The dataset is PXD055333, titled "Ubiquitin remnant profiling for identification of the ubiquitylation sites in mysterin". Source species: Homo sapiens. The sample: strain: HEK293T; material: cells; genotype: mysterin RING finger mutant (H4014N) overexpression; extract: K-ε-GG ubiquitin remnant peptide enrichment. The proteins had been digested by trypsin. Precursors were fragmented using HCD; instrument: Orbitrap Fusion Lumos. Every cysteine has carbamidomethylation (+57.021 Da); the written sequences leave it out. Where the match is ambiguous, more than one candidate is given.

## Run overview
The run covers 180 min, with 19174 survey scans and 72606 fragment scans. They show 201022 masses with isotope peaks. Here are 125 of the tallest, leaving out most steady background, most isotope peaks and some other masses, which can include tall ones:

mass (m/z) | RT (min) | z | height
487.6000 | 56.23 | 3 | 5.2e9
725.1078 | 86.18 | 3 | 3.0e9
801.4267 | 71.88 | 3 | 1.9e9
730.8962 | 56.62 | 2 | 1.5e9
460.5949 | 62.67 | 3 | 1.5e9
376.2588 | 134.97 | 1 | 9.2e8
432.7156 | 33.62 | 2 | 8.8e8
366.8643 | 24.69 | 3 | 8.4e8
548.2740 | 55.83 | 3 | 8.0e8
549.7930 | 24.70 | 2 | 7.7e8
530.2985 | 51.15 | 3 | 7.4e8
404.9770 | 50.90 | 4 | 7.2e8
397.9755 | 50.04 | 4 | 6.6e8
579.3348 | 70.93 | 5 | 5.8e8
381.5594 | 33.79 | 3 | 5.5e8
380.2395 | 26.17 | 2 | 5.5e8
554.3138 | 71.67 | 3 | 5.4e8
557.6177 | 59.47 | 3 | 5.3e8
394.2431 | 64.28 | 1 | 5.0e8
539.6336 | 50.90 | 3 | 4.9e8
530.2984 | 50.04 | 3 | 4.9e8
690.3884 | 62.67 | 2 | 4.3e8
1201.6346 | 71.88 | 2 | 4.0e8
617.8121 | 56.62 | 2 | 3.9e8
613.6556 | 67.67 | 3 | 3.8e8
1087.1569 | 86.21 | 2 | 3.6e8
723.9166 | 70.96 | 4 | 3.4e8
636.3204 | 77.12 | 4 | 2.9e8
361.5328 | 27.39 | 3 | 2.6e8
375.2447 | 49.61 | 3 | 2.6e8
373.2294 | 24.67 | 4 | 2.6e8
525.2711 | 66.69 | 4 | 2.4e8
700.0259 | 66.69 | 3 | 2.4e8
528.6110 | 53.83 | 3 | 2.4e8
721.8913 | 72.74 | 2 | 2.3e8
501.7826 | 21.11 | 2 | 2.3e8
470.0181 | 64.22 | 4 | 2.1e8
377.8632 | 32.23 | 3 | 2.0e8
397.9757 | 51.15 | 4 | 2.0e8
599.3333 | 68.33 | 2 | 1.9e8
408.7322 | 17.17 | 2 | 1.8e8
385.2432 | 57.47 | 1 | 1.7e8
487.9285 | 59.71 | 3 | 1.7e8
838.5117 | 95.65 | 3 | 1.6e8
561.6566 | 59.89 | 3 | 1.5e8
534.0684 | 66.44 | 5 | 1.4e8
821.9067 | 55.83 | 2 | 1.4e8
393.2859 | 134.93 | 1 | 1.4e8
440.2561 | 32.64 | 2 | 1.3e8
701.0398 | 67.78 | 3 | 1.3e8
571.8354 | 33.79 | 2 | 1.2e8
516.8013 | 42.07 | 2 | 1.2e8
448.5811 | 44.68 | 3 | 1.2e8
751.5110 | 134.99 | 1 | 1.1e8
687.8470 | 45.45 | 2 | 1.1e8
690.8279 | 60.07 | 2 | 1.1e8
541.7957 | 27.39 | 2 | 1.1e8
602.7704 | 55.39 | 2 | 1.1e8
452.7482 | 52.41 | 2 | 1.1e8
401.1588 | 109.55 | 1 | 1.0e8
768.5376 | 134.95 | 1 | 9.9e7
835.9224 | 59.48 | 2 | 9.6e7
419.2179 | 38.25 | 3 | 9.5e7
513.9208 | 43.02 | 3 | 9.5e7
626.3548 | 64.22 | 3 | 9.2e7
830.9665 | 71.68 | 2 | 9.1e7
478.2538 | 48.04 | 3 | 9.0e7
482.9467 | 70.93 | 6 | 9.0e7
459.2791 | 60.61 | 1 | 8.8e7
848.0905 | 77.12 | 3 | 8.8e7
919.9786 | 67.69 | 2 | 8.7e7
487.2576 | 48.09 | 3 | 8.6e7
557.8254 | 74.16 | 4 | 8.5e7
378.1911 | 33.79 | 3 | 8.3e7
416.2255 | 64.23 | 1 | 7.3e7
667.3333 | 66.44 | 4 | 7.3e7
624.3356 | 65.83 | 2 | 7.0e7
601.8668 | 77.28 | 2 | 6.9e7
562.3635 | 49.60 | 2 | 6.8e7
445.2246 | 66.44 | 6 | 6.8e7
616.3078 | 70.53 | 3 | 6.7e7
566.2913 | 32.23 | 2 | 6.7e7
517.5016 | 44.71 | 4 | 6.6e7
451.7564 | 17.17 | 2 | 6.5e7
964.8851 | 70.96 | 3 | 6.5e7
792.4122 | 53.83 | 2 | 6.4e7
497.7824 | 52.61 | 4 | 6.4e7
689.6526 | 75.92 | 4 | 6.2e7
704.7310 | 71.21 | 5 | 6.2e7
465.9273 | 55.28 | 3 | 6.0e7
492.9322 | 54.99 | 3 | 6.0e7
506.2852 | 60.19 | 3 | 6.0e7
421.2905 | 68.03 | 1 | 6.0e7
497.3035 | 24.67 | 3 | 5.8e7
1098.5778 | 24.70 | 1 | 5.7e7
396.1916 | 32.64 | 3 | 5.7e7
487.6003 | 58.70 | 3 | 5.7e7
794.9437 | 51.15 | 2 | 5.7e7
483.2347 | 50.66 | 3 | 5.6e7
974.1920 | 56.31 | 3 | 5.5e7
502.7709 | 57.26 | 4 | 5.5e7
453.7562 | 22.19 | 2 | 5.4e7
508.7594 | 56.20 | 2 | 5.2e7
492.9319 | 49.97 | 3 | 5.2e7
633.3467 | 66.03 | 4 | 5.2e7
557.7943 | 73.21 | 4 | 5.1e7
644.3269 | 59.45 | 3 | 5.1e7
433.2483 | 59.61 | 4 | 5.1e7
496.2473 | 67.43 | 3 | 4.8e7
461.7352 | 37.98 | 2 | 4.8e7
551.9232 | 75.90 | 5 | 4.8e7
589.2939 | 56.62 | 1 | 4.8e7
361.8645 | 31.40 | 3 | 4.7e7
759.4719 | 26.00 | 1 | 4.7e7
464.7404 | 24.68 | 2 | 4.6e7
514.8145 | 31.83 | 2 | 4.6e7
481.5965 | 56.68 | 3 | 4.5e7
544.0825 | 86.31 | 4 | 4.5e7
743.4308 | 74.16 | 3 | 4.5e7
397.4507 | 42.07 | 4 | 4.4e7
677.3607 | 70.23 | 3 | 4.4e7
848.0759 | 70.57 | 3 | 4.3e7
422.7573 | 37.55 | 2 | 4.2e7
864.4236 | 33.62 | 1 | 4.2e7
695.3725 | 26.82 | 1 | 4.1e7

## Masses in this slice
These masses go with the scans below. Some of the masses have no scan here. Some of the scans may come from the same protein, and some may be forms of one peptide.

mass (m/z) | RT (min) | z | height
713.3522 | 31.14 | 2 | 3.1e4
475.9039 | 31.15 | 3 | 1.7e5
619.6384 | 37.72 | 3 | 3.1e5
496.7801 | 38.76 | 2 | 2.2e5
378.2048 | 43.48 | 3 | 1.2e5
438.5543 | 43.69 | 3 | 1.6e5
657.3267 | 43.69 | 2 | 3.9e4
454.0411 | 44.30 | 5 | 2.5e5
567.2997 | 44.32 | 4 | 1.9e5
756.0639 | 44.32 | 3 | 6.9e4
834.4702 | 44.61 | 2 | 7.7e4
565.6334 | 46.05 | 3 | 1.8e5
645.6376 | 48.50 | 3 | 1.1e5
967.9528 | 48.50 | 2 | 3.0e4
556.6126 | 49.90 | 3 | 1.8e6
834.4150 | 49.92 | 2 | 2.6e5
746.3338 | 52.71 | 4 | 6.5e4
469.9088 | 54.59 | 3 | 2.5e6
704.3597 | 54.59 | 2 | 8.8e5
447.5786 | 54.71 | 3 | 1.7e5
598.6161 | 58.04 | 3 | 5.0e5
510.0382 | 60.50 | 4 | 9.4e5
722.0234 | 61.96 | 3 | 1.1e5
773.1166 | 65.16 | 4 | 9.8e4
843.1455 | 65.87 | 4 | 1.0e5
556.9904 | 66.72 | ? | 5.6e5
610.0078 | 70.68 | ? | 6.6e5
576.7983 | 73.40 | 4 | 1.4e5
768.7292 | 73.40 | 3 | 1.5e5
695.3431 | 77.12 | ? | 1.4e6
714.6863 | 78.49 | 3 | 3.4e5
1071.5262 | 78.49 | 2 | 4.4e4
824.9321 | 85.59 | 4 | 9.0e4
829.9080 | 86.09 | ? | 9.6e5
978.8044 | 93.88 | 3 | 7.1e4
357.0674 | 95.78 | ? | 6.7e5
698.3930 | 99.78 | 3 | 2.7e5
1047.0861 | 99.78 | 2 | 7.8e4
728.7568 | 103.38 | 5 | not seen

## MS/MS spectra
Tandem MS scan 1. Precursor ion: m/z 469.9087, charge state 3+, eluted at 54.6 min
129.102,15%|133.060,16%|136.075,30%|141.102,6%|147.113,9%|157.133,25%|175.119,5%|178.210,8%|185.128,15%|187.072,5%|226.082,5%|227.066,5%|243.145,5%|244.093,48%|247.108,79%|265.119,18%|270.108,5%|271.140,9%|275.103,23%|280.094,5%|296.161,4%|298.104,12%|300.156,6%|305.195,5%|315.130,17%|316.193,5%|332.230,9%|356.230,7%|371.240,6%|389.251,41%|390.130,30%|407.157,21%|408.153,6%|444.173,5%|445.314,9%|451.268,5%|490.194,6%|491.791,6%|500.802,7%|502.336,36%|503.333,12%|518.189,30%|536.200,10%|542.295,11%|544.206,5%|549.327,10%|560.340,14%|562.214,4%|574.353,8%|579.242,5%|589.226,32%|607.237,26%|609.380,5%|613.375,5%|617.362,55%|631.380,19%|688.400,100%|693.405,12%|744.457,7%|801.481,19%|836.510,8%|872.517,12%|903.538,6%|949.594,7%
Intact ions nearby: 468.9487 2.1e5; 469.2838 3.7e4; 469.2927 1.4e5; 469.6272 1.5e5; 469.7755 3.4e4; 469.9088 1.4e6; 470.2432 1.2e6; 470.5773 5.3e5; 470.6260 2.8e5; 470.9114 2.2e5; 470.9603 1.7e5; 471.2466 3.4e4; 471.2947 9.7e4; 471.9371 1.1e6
Fragment assignments: y1 +K 147.113 | y2 +K(+114.04) 389.251 | y3 +L 502.336 | y4 +D 617.362 | y5 +A 688.400 | y6 +L 801.481 | y7 +A 872.517 | b4 536.200 | b5 +A 607.237 | y1-18 129.102 | y2-18 371.240 | y8-18^2+ 491.791 | b2-18 275.103 | b3-18 390.130 | b4-18 518.189 | b5-18 589.226 | a2 265.119 | a5 579.242 | internal AL-28 157.133 | internal AL 185.128 | internal AD 187.072 | internal DQ 244.093 | internal LAD 300.156 | internal DQA 315.130 | internal LK(+114.04) 356.230 | internal YDQ 407.157 | internal ADLK(+114.04) 542.295 | imm(Y) 136.075
Candidates, best first:
1) EYDQALADLK(+114.04)K (prob. 99%)
From: Peptidyl-prolyl cis-trans isomerase D (PPID, Q08752)

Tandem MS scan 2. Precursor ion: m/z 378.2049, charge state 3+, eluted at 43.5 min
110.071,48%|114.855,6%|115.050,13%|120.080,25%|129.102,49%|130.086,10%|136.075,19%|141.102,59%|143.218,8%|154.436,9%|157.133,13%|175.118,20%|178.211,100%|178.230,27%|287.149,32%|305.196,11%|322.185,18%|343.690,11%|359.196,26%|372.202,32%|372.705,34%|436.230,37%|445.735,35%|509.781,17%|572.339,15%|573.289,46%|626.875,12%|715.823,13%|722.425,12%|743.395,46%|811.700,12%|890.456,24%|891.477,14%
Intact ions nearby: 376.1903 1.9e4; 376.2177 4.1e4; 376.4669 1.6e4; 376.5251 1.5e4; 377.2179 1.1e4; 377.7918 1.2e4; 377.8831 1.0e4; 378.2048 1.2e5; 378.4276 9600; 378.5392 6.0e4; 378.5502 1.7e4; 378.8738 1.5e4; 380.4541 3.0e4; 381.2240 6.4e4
Fragment assignments: y1 +R 175.118 | y2 +F 322.185 | y3 +N 436.230 | y4 +H 573.289 | y4^2+ 287.149 | y5^2+ +L 343.690 | y6 +G 743.395 | y6^2+ 372.202 | y7 +F 890.456 | y7^2+ 445.735 | imm(H) 110.071 | imm(F) 120.080
Candidates, best first:
1) K(+114.04)FGLHNFR (prob. 99%)
From: RecQ-like DNA helicase BLM (BLM, P54132)

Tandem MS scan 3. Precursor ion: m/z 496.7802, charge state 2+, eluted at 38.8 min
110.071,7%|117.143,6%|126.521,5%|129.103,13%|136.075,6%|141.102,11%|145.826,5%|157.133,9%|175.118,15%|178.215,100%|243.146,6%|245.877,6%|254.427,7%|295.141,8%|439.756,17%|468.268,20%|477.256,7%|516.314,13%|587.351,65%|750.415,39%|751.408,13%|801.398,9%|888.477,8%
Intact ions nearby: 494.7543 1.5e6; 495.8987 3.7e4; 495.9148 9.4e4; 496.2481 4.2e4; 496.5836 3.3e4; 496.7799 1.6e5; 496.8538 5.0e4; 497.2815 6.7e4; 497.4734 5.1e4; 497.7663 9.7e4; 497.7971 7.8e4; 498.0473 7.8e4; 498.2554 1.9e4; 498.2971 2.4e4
Fragment assignments: y1 +R 175.118 | y4 +EVL 516.314 | y5 +A 587.351 | y6 +Y 750.415 | b6-17 801.398 | imm(Y) 136.075
Candidates, best first:
1) K(+114.04)YAEVLR (prob. 99%)
From: Peptidyl-prolyl cis-trans isomerase D (PPID, Q08752)

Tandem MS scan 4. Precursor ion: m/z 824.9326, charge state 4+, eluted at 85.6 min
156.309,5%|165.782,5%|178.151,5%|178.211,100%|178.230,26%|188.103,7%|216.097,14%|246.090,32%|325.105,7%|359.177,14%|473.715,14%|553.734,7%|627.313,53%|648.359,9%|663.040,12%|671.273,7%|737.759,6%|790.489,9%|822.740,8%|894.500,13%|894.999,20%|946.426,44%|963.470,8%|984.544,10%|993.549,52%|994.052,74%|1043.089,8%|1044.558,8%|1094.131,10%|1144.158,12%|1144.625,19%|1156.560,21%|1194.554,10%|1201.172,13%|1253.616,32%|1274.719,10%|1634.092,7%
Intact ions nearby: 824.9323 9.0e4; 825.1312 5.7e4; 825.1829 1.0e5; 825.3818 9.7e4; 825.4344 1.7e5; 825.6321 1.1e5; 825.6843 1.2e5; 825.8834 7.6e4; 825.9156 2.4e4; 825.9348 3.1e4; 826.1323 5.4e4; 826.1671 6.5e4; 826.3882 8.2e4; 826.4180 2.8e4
Fragment assignments: y7 790.489 | y15^2+ 894.500 | y17^2+ +PT 993.549 | y18^2+ +V 1043.089 | b2 +NT 216.097 | y17-18^2+ 984.544 | b11-18 1194.554 | a2 188.103 | y15^2+ isotope 894.999 | y17^2+ isotope 994.052
Candidates, best first:
1) NTN(+0.98)GSQFFITTVPTPHLDGK(+114.04)HVVFGQVIK (prob. 55%)
2) another sequence or form (prob. 45%)
From: Peptidyl-prolyl cis-trans isomerase D (PPID, Q08752), if the peptide is right

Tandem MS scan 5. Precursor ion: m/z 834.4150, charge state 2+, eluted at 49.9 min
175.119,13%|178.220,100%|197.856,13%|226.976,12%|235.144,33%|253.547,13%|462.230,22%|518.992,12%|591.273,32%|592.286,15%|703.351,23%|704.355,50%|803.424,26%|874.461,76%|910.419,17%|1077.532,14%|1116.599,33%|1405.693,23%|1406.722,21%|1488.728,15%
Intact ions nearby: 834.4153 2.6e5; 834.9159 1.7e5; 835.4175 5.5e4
Fragment assignments: y1 +R 175.119 | y4 +TAD 462.230 | y5 +E 591.273 | y6 +I 704.355 | y7 +V 803.424 | y8 +A 874.461 | y9 +K(+114.04) 1116.599 | y12 +DSS 1405.693 | y12^2+ 703.351 | a2 235.144
Candidates, best first:
1) YVDSSK(+114.04)AVIETADR (prob. 99%)
From: Peptidyl-prolyl cis-trans isomerase D (PPID, Q08752)

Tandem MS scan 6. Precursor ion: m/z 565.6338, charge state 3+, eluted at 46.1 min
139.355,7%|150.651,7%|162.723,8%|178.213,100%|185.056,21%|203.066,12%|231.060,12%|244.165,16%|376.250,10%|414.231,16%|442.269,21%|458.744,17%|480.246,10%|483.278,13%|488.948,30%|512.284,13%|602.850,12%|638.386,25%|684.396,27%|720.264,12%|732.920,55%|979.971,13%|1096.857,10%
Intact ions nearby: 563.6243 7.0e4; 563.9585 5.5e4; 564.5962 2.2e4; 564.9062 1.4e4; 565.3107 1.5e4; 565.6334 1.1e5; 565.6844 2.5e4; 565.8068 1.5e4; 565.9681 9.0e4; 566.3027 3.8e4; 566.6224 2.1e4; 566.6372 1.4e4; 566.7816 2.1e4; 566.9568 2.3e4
Fragment assignments: y2 +PK 244.165 | y4 +PT 442.269 | y6 +PV 638.386 | y10^2+ 602.850 | y11^2+ +Y 684.396 | y12^2+ +P 732.920 | y12^3+ 488.948 | b2 +DD 231.060 | a2 203.066
Candidates, best first:
1) DDPYRPAK(+114.04)PVPTPK (prob. 90%)
From: Serine/threonine-protein kinase RIO3 (RIOK3, O14730)

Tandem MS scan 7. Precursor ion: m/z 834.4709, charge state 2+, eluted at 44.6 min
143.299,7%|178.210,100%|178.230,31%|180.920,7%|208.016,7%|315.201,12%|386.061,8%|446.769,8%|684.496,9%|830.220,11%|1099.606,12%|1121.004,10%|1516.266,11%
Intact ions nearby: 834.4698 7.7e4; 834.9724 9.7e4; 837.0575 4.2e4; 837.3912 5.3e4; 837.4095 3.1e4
Fragment assignments: y3 +PAK 315.201 | y9 1099.606
Candidates, best first:
1) ILENVEVK(+114.04)GEKPAK (prob. 30%)
2) ILENVEVKGEK(+114.04)PAK (prob. 30%)
3) another sequence or form (prob. 40%)
The site of the modification is ambiguous.
From: Peptidyl-prolyl cis-trans isomerase D (PPID, Q08752), if the peptide is right

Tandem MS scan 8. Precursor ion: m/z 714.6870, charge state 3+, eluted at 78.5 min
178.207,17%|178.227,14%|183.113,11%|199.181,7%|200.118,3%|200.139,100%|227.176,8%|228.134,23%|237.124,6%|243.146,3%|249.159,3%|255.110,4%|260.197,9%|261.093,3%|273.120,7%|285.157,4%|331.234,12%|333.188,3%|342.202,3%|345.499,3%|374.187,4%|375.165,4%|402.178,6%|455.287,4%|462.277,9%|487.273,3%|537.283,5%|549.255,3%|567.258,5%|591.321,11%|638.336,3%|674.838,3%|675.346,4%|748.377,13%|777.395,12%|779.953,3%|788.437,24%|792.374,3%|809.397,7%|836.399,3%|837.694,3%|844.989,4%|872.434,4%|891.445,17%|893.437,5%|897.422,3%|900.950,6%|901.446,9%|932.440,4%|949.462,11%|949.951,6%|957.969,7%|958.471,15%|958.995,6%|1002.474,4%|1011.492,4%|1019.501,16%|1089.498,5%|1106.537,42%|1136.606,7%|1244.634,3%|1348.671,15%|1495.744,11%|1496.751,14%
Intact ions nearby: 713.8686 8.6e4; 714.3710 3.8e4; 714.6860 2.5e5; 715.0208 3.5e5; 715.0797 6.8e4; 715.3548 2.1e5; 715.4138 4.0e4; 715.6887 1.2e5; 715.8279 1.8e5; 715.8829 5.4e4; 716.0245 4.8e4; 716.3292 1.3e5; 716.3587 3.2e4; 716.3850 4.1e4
Fragment assignments: y2 +IK 260.197 | y3 +A 331.234 | y4 +M 462.277 | y5 +E 591.321 | y6 +W 777.395 | y7 +N 891.445 | y8 +Q 1019.501 | y9 +S 1106.537 | y10 +K(+114.04) 1348.671 | y10^2+ 674.838 | y11 +F 1495.744 | y11^2+ 748.377 | y13^2+ +TF 872.434 | y15^2+ +GN 957.969 | b2 +NI 228.134 | b3 +G 285.157 | y8-17 1002.474 | y9-17 1089.498 | y15-17^2+ 949.462 | b14-18^2+ 897.422 | a2 200.139 | internal GNT-18 255.110 | internal EM 261.093 | internal GNT 273.120 | internal FFK(+114.04) 537.283 | internal TFFK(+114.04) 638.336 | y15^2+ isotope 958.471 | y11 isotope 1496.751
Candidates, best first:
1) NIGNTFFK(+114.04)SQNWEMAIK (prob. 99%)
From: Peptidyl-prolyl cis-trans isomerase D (PPID, Q08752)

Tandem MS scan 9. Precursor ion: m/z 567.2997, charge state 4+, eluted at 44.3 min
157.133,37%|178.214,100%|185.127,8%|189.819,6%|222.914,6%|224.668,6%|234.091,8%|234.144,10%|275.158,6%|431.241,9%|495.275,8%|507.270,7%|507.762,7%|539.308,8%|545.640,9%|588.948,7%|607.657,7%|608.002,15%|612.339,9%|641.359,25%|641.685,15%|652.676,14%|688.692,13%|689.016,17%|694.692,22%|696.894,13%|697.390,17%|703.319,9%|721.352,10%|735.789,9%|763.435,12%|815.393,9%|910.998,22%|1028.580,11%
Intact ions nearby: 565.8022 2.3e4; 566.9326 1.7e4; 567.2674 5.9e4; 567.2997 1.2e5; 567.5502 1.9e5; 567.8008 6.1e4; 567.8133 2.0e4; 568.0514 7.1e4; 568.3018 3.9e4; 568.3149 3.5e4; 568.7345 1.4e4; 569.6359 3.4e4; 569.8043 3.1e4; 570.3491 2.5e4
Fragment assignments: y3 +HFK 431.241 | y9 1028.580 | y13^2+ 696.894 | y14^3+ +K(+114.04) 545.640 | y16^2+ +GE 910.998 | y16^3+ 607.657 | y18^3+ +CT 694.692 | b2 +AL 185.127 | a2 157.133 | y13^2+ isotope 697.390
Candidates, best first:
1) ALCTGEK(+114.04)GIGHTTGKPLHFK (prob. 85%)
2) another sequence or form (prob. 15%)
From: Peptidyl-prolyl cis-trans isomerase D (PPID, Q08752)

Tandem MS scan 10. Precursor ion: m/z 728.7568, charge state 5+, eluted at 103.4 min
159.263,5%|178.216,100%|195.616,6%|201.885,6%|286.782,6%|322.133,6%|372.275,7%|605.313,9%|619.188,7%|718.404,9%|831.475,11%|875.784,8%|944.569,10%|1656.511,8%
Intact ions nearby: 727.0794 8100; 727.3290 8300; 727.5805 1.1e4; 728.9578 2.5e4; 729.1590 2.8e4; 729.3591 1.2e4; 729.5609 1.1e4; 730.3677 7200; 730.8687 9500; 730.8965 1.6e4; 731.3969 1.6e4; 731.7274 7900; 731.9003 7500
Fragment assignments: y5 605.313 | y6 +I 718.404 | y7 +L 831.475 | y8 +L 944.569 | y22^3+ 875.784
Candidates, best first:
1) DGSGDSHPDFPEDADIDLKDVDK(+114.04)ILLITEDLK (prob. 30%)
2) DGSGDSHPDFPEDADIDLK(+114.04)DVDKILLITEDLK (prob. 30%)
3) another sequence or form (prob. 40%)
The site of the modification is ambiguous.
From: Peptidyl-prolyl cis-trans isomerase D (PPID, Q08752), if the peptide is right

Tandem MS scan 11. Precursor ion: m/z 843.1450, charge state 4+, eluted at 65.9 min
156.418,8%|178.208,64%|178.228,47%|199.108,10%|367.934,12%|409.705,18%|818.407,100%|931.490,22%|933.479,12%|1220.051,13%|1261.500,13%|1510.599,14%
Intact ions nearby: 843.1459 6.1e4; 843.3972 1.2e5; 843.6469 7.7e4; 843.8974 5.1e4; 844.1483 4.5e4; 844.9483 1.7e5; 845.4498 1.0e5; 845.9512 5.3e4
Fragment assignments: y7 818.407 | y7^2+ 409.705 | y8 +I 931.490 | b21^2+ 1220.051 | internal PT 199.108
Candidates, best first:
1) ESVVFHAYGGSMEDEKEDSK(+114.04)VIPTECAIK (prob. 30%)
2) ESVVFHAYGGSMEDEK(+114.04)EDSKVIPTECAIK (prob. 30%)
3) another sequence or form (prob. 40%)
The site of the modification is ambiguous.
From: Serine/threonine-protein kinase RIO3 (RIOK3, O14730), if the peptide is right

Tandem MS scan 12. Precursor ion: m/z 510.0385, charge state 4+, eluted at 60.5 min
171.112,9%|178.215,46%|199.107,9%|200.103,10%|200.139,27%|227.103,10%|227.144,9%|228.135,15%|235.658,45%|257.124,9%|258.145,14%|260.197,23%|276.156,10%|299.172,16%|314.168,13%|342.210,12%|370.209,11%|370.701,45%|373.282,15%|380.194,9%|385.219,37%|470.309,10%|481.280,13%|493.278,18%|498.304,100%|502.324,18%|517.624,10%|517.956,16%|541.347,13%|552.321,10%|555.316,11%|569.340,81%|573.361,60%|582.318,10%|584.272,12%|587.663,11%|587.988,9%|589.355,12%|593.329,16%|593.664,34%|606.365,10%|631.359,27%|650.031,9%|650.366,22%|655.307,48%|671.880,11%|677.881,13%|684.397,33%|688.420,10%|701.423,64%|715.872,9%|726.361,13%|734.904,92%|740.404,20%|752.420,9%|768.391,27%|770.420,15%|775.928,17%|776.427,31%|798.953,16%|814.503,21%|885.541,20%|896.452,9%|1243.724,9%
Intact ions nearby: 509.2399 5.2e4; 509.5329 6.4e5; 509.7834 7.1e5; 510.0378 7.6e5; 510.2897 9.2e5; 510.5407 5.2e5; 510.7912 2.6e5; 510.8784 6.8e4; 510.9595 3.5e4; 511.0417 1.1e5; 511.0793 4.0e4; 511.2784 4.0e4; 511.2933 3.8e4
Fragment assignments: y2 +LK 260.197 | y3 +L 373.282 | y4 +E 502.324 | y5 +A 573.361 | y6 +Q 701.423 | y7 +I 814.503 | y8 +A 885.541 | y12^2+ 734.904 | y13^2+ +A 770.420 | b2 +KA 200.139 | b4 +QG 385.219 | b5 +I 498.304 | b6 +A 569.340 | y6-17 684.397 | y6-18^2+ 342.210 | b5-17 481.280 | a5 470.309 | a6 541.347 | internal GI 171.112 | internal PE-28 199.107 | internal AQ 200.103 | internal PE 227.103 | internal AQG 257.124 | internal QGI 299.172 | internal AQGI 370.209 | internal PEDK(+114.04) 584.272 | internal PEDK(+114.04)A 655.307 | internal PEDK(+114.04)AI 768.391
Candidates, best first:
1) KAQGIAPEDK(+114.04)AIQAELLK (prob. 99%)
From: Peptidyl-prolyl cis-trans isomerase D (PPID, Q08752)

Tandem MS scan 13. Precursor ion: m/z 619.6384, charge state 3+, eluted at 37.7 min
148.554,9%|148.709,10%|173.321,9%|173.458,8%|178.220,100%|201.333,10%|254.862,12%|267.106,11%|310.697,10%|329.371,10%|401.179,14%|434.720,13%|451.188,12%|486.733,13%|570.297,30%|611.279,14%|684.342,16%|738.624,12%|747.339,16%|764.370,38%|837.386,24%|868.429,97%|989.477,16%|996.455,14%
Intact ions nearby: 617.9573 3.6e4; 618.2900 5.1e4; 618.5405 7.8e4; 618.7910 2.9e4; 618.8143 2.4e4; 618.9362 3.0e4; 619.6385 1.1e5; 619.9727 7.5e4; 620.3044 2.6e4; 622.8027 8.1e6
Fragment assignments: y5 570.297 | y6 +N 684.342 | y8 +PS 868.429 | y8^2+ 434.720 | b2 +(+42.01)-SH 267.106 | b4 +PS 451.188 | b7 +PQA 747.339 | b8 +K(+114.04) 989.477 | b8-17^2+ 486.733
Candidates, best first:
1) (+42.01)-SHPSPQAK(+114.04)PSNPSNPR (prob. 90%)
From: Peptidyl-prolyl cis-trans isomerase D (PPID, Q08752)

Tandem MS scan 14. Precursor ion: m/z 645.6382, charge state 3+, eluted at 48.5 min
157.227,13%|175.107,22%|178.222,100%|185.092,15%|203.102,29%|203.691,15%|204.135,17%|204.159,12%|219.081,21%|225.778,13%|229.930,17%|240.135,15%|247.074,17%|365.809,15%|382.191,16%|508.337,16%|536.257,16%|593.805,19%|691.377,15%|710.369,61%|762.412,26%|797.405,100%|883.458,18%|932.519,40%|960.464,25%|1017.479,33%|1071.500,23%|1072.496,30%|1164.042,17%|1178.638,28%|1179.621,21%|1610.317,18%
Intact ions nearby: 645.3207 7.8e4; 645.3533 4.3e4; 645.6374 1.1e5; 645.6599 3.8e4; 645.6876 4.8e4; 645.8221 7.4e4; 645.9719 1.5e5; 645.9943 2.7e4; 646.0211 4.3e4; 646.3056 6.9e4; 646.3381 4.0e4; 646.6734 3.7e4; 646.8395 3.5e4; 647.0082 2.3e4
Fragment assignments: y2 +GK 204.135 | y6 710.369 | y7 +S 797.405 | y8 +Y 960.464 | y9 +G 1017.479 | b2 +TT 203.102 | b2-18 185.092 | a2 175.107
Candidates, best first:
1) TTK(+114.04)SPSDSGYSYETIGK (prob. 90%)
From: Microtubule-associated protein 1B (MAP1B, P46821)

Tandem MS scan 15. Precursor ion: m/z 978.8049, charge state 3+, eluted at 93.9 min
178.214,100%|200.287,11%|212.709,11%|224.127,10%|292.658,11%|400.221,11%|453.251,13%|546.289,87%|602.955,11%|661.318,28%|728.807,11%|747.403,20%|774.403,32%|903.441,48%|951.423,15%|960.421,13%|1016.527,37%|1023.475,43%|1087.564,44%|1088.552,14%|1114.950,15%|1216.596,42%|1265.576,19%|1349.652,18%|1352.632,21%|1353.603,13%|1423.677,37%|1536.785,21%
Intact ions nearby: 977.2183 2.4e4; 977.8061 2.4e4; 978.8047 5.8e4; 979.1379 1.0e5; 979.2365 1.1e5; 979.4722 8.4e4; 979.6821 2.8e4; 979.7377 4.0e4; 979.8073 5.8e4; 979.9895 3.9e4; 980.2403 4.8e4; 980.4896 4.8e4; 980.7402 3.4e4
Fragment assignments: y5 546.289 | y6 +D 661.318 | y7 +L 774.403 | y8 +E 903.441 | y9 +L 1016.527 | y10 +A 1087.564 | y11 +E 1216.596 | b16-17^2+ 951.423
Candidates, best first:
1) LK(+114.04)MSNWQGAIDSCLEALELDPSNTK (prob. 90%)
From: Peptidyl-prolyl cis-trans isomerase D (PPID, Q08752)

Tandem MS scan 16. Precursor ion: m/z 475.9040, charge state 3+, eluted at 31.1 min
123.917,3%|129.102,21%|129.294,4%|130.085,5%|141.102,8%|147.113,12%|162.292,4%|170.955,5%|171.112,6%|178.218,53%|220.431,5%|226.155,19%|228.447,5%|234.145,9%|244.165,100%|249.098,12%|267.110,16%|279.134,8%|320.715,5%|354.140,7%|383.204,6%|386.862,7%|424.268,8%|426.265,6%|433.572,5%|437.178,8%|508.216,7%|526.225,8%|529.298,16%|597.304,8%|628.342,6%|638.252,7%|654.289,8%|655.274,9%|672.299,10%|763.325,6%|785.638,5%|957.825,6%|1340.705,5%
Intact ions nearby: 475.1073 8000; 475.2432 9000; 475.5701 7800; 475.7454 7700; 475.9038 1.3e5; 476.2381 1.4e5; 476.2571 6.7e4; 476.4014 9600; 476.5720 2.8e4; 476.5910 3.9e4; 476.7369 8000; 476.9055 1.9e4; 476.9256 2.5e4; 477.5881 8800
Fragment assignments: y1 +K 147.113 | y2 +P 244.165 | y5 +AVD 529.298 | b2 +EH 267.110 | b3 +S 354.140 | b5 +TA 526.225 | y1-18 129.102 | y1-17 130.085 | y2-18 226.155 | b2-18 249.098 | b4-18 437.178 | b5-18 508.216 | internal AV 171.112
Candidates, best first:
1) EHSTAEK(+114.04)AVDPK (prob. 99%)
From: Serine/threonine-protein kinase RIO3 (RIOK3, O14730)

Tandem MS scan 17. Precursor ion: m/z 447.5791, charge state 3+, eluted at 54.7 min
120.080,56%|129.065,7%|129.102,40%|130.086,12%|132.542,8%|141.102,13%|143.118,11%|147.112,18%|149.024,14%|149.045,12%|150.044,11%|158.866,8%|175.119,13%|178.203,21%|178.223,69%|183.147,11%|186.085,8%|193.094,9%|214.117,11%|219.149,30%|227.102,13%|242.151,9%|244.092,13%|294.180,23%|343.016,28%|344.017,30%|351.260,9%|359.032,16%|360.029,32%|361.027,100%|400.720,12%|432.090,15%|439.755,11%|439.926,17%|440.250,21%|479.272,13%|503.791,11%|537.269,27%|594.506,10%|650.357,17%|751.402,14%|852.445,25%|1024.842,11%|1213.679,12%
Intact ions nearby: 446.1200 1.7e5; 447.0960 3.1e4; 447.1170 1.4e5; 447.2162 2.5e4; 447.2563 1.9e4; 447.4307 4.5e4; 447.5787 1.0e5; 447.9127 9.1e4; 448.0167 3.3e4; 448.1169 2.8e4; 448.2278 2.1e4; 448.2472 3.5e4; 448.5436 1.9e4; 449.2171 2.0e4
Fragment assignments: y1 +K 147.112 | y2 +F 294.180 | y4 +NE 537.269 | y5 +L 650.357 | y6 +T 751.402 | y7 +T 852.445 | y1-18 129.102 | y1-17 130.086 | a2 219.149 | imm(F) 120.080
Candidates, best first:
1) VFK(+114.04)TTLNEFK (prob. 99%)
From: Serine/threonine-protein kinase RIO3 (RIOK3, O14730)

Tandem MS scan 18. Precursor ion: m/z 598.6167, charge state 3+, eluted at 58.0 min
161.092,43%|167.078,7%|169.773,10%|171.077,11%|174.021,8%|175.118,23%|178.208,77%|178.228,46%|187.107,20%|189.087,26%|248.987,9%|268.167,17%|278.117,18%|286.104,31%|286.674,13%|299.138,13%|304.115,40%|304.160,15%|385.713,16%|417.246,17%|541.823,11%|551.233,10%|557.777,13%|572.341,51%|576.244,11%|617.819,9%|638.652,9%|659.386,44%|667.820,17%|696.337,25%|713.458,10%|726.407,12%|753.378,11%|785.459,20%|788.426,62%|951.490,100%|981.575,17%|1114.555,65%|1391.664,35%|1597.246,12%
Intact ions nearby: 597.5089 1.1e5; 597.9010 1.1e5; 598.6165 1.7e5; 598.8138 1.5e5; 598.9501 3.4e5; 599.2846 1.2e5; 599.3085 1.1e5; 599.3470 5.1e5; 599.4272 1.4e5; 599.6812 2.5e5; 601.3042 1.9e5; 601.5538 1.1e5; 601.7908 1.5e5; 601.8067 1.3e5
Fragment assignments: y1 +R 175.118 | y2 +E 304.160 | y3 +I 417.246 | y4 +K(+114.04) 659.386 | y5 +E 788.426 | y6 +Y 951.490 | y7 +Y 1114.555 | y7^2+ 557.777 | y9^2+ +GY 667.820 | y10 +G 1391.664 | y10^2+ 696.337 | b2 +TS 189.087 | b3 +D 304.115 | y5-18^2+ 385.713 | b2-18 171.077 | b3-18 286.104 | a2 161.092
Candidates, best first:
1) TSDVGGYYYEK(+114.04)IER (prob. 99%)
From: Microtubule-associated protein 1B (MAP1B, P46821)

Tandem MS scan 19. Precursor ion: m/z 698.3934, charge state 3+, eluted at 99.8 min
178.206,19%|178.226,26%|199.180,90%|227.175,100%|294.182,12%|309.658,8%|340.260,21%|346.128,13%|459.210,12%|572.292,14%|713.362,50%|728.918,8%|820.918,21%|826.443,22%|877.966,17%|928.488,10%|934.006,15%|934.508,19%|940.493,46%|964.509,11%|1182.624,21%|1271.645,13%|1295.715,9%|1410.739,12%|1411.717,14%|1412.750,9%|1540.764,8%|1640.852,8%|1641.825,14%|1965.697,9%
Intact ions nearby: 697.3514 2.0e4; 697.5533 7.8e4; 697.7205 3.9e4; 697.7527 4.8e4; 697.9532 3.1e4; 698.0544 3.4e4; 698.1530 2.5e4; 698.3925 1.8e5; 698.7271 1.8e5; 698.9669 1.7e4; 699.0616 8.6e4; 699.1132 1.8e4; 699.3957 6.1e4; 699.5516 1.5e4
Fragment assignments: y2 +FK 294.182 | y6 713.362 | y7 +I 826.443 | y8 +N 940.493 | y9 +K(+114.04) 1182.624 | y10 +L 1295.715 | y11 +D 1410.739 | y13^2+ +TE 820.918 | y15^2+ +LI 934.006 | b2 +IL 227.175 | b3 +L 340.260 | a2 199.180 | internal TED 346.128 | internal ITED 459.210 | y15^2+ isotope 934.508
Candidates, best first:
1) ILLITEDLK(+114.04)NIGNTFFK (prob. 99%)
From: Peptidyl-prolyl cis-trans isomerase D (PPID, Q08752)

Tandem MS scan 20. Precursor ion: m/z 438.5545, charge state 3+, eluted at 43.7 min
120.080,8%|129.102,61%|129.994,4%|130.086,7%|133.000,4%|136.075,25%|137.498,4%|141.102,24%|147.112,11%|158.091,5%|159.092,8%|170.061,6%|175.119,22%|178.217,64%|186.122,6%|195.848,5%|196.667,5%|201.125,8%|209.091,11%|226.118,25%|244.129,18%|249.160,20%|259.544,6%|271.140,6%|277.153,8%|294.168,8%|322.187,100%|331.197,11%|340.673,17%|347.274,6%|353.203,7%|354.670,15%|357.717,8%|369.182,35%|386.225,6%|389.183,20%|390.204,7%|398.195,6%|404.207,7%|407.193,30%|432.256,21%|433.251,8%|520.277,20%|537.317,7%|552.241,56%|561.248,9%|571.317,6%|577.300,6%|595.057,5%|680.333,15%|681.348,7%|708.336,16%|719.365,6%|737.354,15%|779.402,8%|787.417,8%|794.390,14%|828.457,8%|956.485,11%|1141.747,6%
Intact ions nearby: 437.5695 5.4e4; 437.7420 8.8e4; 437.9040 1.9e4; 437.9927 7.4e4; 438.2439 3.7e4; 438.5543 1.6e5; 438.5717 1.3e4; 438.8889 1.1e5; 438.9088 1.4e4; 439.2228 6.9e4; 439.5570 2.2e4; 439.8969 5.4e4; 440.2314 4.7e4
Fragment assignments: y1 +R 175.119 | y2 +F 322.187 | y4 +DD 552.241 | b2 +DK 244.129 | b3 +Y 407.193 | b4 +I 520.277 | y1-17 158.091 | b2-18 226.118 | b3-18 389.183 | imm(F) 120.080 | imm(Y) 136.075
Candidates, best first:
1) DKYIK(+114.04)DDFR (prob. 99%)
From: Serine/threonine-protein kinase RIO3 (RIOK3, O14730)

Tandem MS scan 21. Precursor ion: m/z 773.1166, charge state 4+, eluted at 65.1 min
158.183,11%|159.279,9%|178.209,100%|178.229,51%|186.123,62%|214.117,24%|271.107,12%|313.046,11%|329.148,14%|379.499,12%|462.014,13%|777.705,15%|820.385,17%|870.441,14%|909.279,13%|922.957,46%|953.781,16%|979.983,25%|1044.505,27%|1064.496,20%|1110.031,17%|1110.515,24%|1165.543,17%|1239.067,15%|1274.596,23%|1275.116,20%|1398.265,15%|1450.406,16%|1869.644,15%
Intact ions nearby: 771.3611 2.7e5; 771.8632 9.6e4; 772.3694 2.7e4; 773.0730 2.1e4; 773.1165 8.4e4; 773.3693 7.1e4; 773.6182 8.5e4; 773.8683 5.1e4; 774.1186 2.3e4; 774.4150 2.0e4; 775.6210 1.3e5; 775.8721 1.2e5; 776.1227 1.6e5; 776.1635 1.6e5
Fragment assignments: y10 1064.496 | y16^2+ 922.957 | y17^2+ +N 979.983 | y18^2+ +E 1044.505 | y19^2+ +M 1110.031 | b2 +NV 214.117 | y20-17^2+ 1165.543 | a2 186.123 | internal AEQ 329.148
Candidates, best first:
1) NVESIAEQMENPDLK(+114.04)NVGSSTGEKNER (prob. 60%)
2) another sequence or form (prob. 40%)
From: NAD-dependent protein deacetylase sirtuin-1 (SIRT1, Q96EB6), if the peptide is right

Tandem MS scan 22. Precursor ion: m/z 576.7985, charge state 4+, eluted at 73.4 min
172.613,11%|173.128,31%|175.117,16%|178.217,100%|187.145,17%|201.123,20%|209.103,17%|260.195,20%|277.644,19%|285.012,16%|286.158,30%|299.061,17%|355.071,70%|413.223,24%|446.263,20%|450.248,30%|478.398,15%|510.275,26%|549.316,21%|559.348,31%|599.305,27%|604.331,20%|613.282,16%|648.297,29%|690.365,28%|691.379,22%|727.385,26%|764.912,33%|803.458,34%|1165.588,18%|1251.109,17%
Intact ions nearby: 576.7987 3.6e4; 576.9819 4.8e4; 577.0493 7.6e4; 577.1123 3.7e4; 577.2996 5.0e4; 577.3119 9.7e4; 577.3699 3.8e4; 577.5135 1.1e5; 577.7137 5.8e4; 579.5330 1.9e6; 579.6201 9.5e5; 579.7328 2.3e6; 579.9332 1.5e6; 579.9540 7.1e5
Fragment assignments: y2 +LK 260.195 | y4 +AD 446.263 | y5 +L 559.348 | y10 1165.588 | b4 413.223 | b5 +W 599.305
Candidates, best first:
1) RAQGWQGLK(+114.04)EYDQALADLK (prob. 90%)
From: Peptidyl-prolyl cis-trans isomerase D (PPID, Q08752)

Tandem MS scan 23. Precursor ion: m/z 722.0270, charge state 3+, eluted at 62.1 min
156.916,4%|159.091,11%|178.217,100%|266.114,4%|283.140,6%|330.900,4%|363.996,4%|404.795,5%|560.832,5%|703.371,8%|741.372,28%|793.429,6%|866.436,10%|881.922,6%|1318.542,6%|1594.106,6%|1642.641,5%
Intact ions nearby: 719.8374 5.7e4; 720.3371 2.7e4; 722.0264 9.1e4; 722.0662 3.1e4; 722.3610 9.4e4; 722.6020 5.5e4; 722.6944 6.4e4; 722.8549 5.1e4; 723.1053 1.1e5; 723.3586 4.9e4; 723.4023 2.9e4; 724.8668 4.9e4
Fragment assignments: y6 741.372 | b5 703.371 | b6 +Y 866.436 | internal PGQ 283.140
Candidates, best first:
1) FAK(+114.04)EIYPGQFQPSLCHK (prob. 60%)
2) another sequence or form (prob. 40%)
From: NAD-dependent protein deacetylase sirtuin-1 (SIRT1, Q96EB6), if the peptide is right

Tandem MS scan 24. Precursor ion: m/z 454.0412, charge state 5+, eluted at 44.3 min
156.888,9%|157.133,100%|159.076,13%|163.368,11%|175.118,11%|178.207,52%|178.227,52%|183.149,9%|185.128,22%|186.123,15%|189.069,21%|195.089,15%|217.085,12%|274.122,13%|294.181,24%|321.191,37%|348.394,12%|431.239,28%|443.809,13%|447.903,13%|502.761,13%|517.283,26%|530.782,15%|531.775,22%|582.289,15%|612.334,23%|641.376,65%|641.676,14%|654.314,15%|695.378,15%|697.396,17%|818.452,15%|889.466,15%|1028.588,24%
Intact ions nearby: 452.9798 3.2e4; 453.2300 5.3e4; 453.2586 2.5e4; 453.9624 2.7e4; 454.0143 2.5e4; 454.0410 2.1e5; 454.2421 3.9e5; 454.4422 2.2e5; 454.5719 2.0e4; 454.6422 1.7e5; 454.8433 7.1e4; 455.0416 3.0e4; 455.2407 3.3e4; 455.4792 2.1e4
Same neutral mass as scan 9, at another charge and at about the same time. Shared peaks include scan 9's b2, y3 and y9.
Fragment assignments: y2 +FK 294.181 | y3 +H 431.239 | y5 +PL 641.376 | y5^2+ 321.191 | y9 1028.588 | b2 +AL 185.128 | a2 157.133
Candidates, best first:
1) ALCTGEK(+114.04)GIGHTTGKPLHFK (prob. 85%)
2) another sequence or form (prob. 15%)
From: Peptidyl-prolyl cis-trans isomerase D (PPID, Q08752)

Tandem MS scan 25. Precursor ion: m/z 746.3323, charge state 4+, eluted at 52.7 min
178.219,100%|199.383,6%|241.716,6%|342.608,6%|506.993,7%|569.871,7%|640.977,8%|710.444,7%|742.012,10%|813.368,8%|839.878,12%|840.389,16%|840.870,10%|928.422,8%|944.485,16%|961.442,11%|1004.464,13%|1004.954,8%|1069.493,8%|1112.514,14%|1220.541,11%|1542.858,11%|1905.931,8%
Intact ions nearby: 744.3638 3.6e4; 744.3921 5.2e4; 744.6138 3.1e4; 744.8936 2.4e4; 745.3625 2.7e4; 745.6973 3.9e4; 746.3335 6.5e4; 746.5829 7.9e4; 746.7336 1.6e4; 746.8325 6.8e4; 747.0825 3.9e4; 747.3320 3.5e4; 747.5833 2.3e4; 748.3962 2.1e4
Fragment assignments: y8 944.485 | y14^2+ 839.878 | y15^3+ +K(+114.04) 640.977 | y16^2+ +S 1004.464 | y18^2+ +SE 1112.514 | y18^3+ 742.012 | y20^3+ +DV 813.368
Candidates, best first:
1) SNDDLDVSESK(+114.04)GCMEEKPQEVQTSR (prob. 80%)
2) SNDDLDVSESKGCMEEK(+114.04)PQEVQTSR (prob. 10%)
The site of the modification is ambiguous.
From: NAD-dependent protein deacetylase sirtuin-1 (SIRT1, Q96EB6)

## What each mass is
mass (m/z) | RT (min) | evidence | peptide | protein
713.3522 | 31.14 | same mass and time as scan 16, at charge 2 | EHSTAEK(+114.04)AVDPK | RIOK3
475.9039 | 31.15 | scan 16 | EHSTAEK(+114.04)AVDPK | RIOK3
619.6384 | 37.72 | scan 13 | (+42.01)-SHPSPQAK(+114.04)PSNPSNPR | PPID
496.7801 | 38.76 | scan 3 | K(+114.04)YAEVLR | PPID
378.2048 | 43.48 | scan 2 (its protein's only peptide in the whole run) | K(+114.04)FGLHNFR | BLM (rests on one peptide)
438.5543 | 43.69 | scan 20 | DKYIK(+114.04)DDFR | RIOK3
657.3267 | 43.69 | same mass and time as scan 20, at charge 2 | DKYIK(+114.04)DDFR | RIOK3
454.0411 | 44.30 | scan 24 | ALCTGEK(+114.04)GIGHTTGKPLHFK | PPID
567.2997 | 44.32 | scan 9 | ALCTGEK(+114.04)GIGHTTGKPLHFK | PPID
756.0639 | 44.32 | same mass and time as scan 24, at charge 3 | ALCTGEK(+114.04)GIGHTTGKPLHFK | PPID
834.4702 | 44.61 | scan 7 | ILENVEVK(+114.04)GEKPAK (only a guess) | PPID, if the peptide is right
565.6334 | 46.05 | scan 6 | DDPYRPAK(+114.04)PVPTPK | RIOK3
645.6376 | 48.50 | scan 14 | TTK(+114.04)SPSDSGYSYETIGK | MAP1B
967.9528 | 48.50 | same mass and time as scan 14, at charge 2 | TTK(+114.04)SPSDSGYSYETIGK | MAP1B
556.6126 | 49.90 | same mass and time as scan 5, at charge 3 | YVDSSK(+114.04)AVIETADR | PPID
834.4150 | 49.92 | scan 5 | YVDSSK(+114.04)AVIETADR | PPID
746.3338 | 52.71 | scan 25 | SNDDLDVSESK(+114.04)GCMEEKPQEVQTSR (site uncertain) | SIRT1
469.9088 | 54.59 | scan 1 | EYDQALADLK(+114.04)K | PPID
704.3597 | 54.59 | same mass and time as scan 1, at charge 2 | EYDQALADLK(+114.04)K | PPID
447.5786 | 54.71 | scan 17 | VFK(+114.04)TTLNEFK | RIOK3
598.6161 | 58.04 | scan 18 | TSDVGGYYYEK(+114.04)IER | MAP1B
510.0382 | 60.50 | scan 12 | KAQGIAPEDK(+114.04)AIQAELLK | PPID
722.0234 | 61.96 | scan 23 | FAK(+114.04)EIYPGQFQPSLCHK (uncertain) | SIRT1, if the peptide is right
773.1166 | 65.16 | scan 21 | NVESIAEQMENPDLK(+114.04)NVGSSTGEKNER (uncertain) | SIRT1, if the peptide is right
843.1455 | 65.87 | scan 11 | ESVVFHAYGGSMEDEKEDSK(+114.04)VIPTECAIK (only a guess) | RIOK3, if the peptide is right
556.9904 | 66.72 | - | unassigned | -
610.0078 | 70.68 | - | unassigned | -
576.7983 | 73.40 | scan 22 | RAQGWQGLK(+114.04)EYDQALADLK | PPID
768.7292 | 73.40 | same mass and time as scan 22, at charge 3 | RAQGWQGLK(+114.04)EYDQALADLK | PPID
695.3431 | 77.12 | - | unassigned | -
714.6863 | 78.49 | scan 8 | NIGNTFFK(+114.04)SQNWEMAIK | PPID
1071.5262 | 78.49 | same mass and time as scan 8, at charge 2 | NIGNTFFK(+114.04)SQNWEMAIK | PPID
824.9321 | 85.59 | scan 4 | NTN(+0.98)GSQFFITTVPTPHLDGK(+114.04)HVVFGQVIK (uncertain) | PPID, if the peptide is right
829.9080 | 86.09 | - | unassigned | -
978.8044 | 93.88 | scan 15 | LK(+114.04)MSNWQGAIDSCLEALELDPSNTK | PPID
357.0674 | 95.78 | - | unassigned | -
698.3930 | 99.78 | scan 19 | ILLITEDLK(+114.04)NIGNTFFK | PPID
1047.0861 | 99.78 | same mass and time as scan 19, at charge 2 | ILLITEDLK(+114.04)NIGNTFFK | PPID
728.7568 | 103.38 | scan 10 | DGSGDSHPDFPEDADIDLKDVDK(+114.04)ILLITEDLK (only a guess) | PPID, if the peptide is right

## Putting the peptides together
- Scans 1, 3, 5, 8, 9, 12, 13, 15, 19, 22 and 24: 10 peptides of Peptidyl-prolyl cis-trans isomerase D (PPID, Q08752). These scans cover residues 2-17, 50-69, 219-265, 284-308 and 313-349 of its 370 residues. Scans 4, 7 and 10 may belong here too.
- Scans 6, 16, 17 and 20: 4 peptides of Serine/threonine-protein kinase RIO3 (RIOK3, O14730). These scans cover residues 139-152, 225-236, 291-300 and 303-311 of its 519 residues. Scan 11 may belong here too.
- Scans 14 and 18: 2 peptides of Microtubule-associated protein 1B (MAP1B, P46821). These scans cover residues 1898-1928 of its 2468 residues.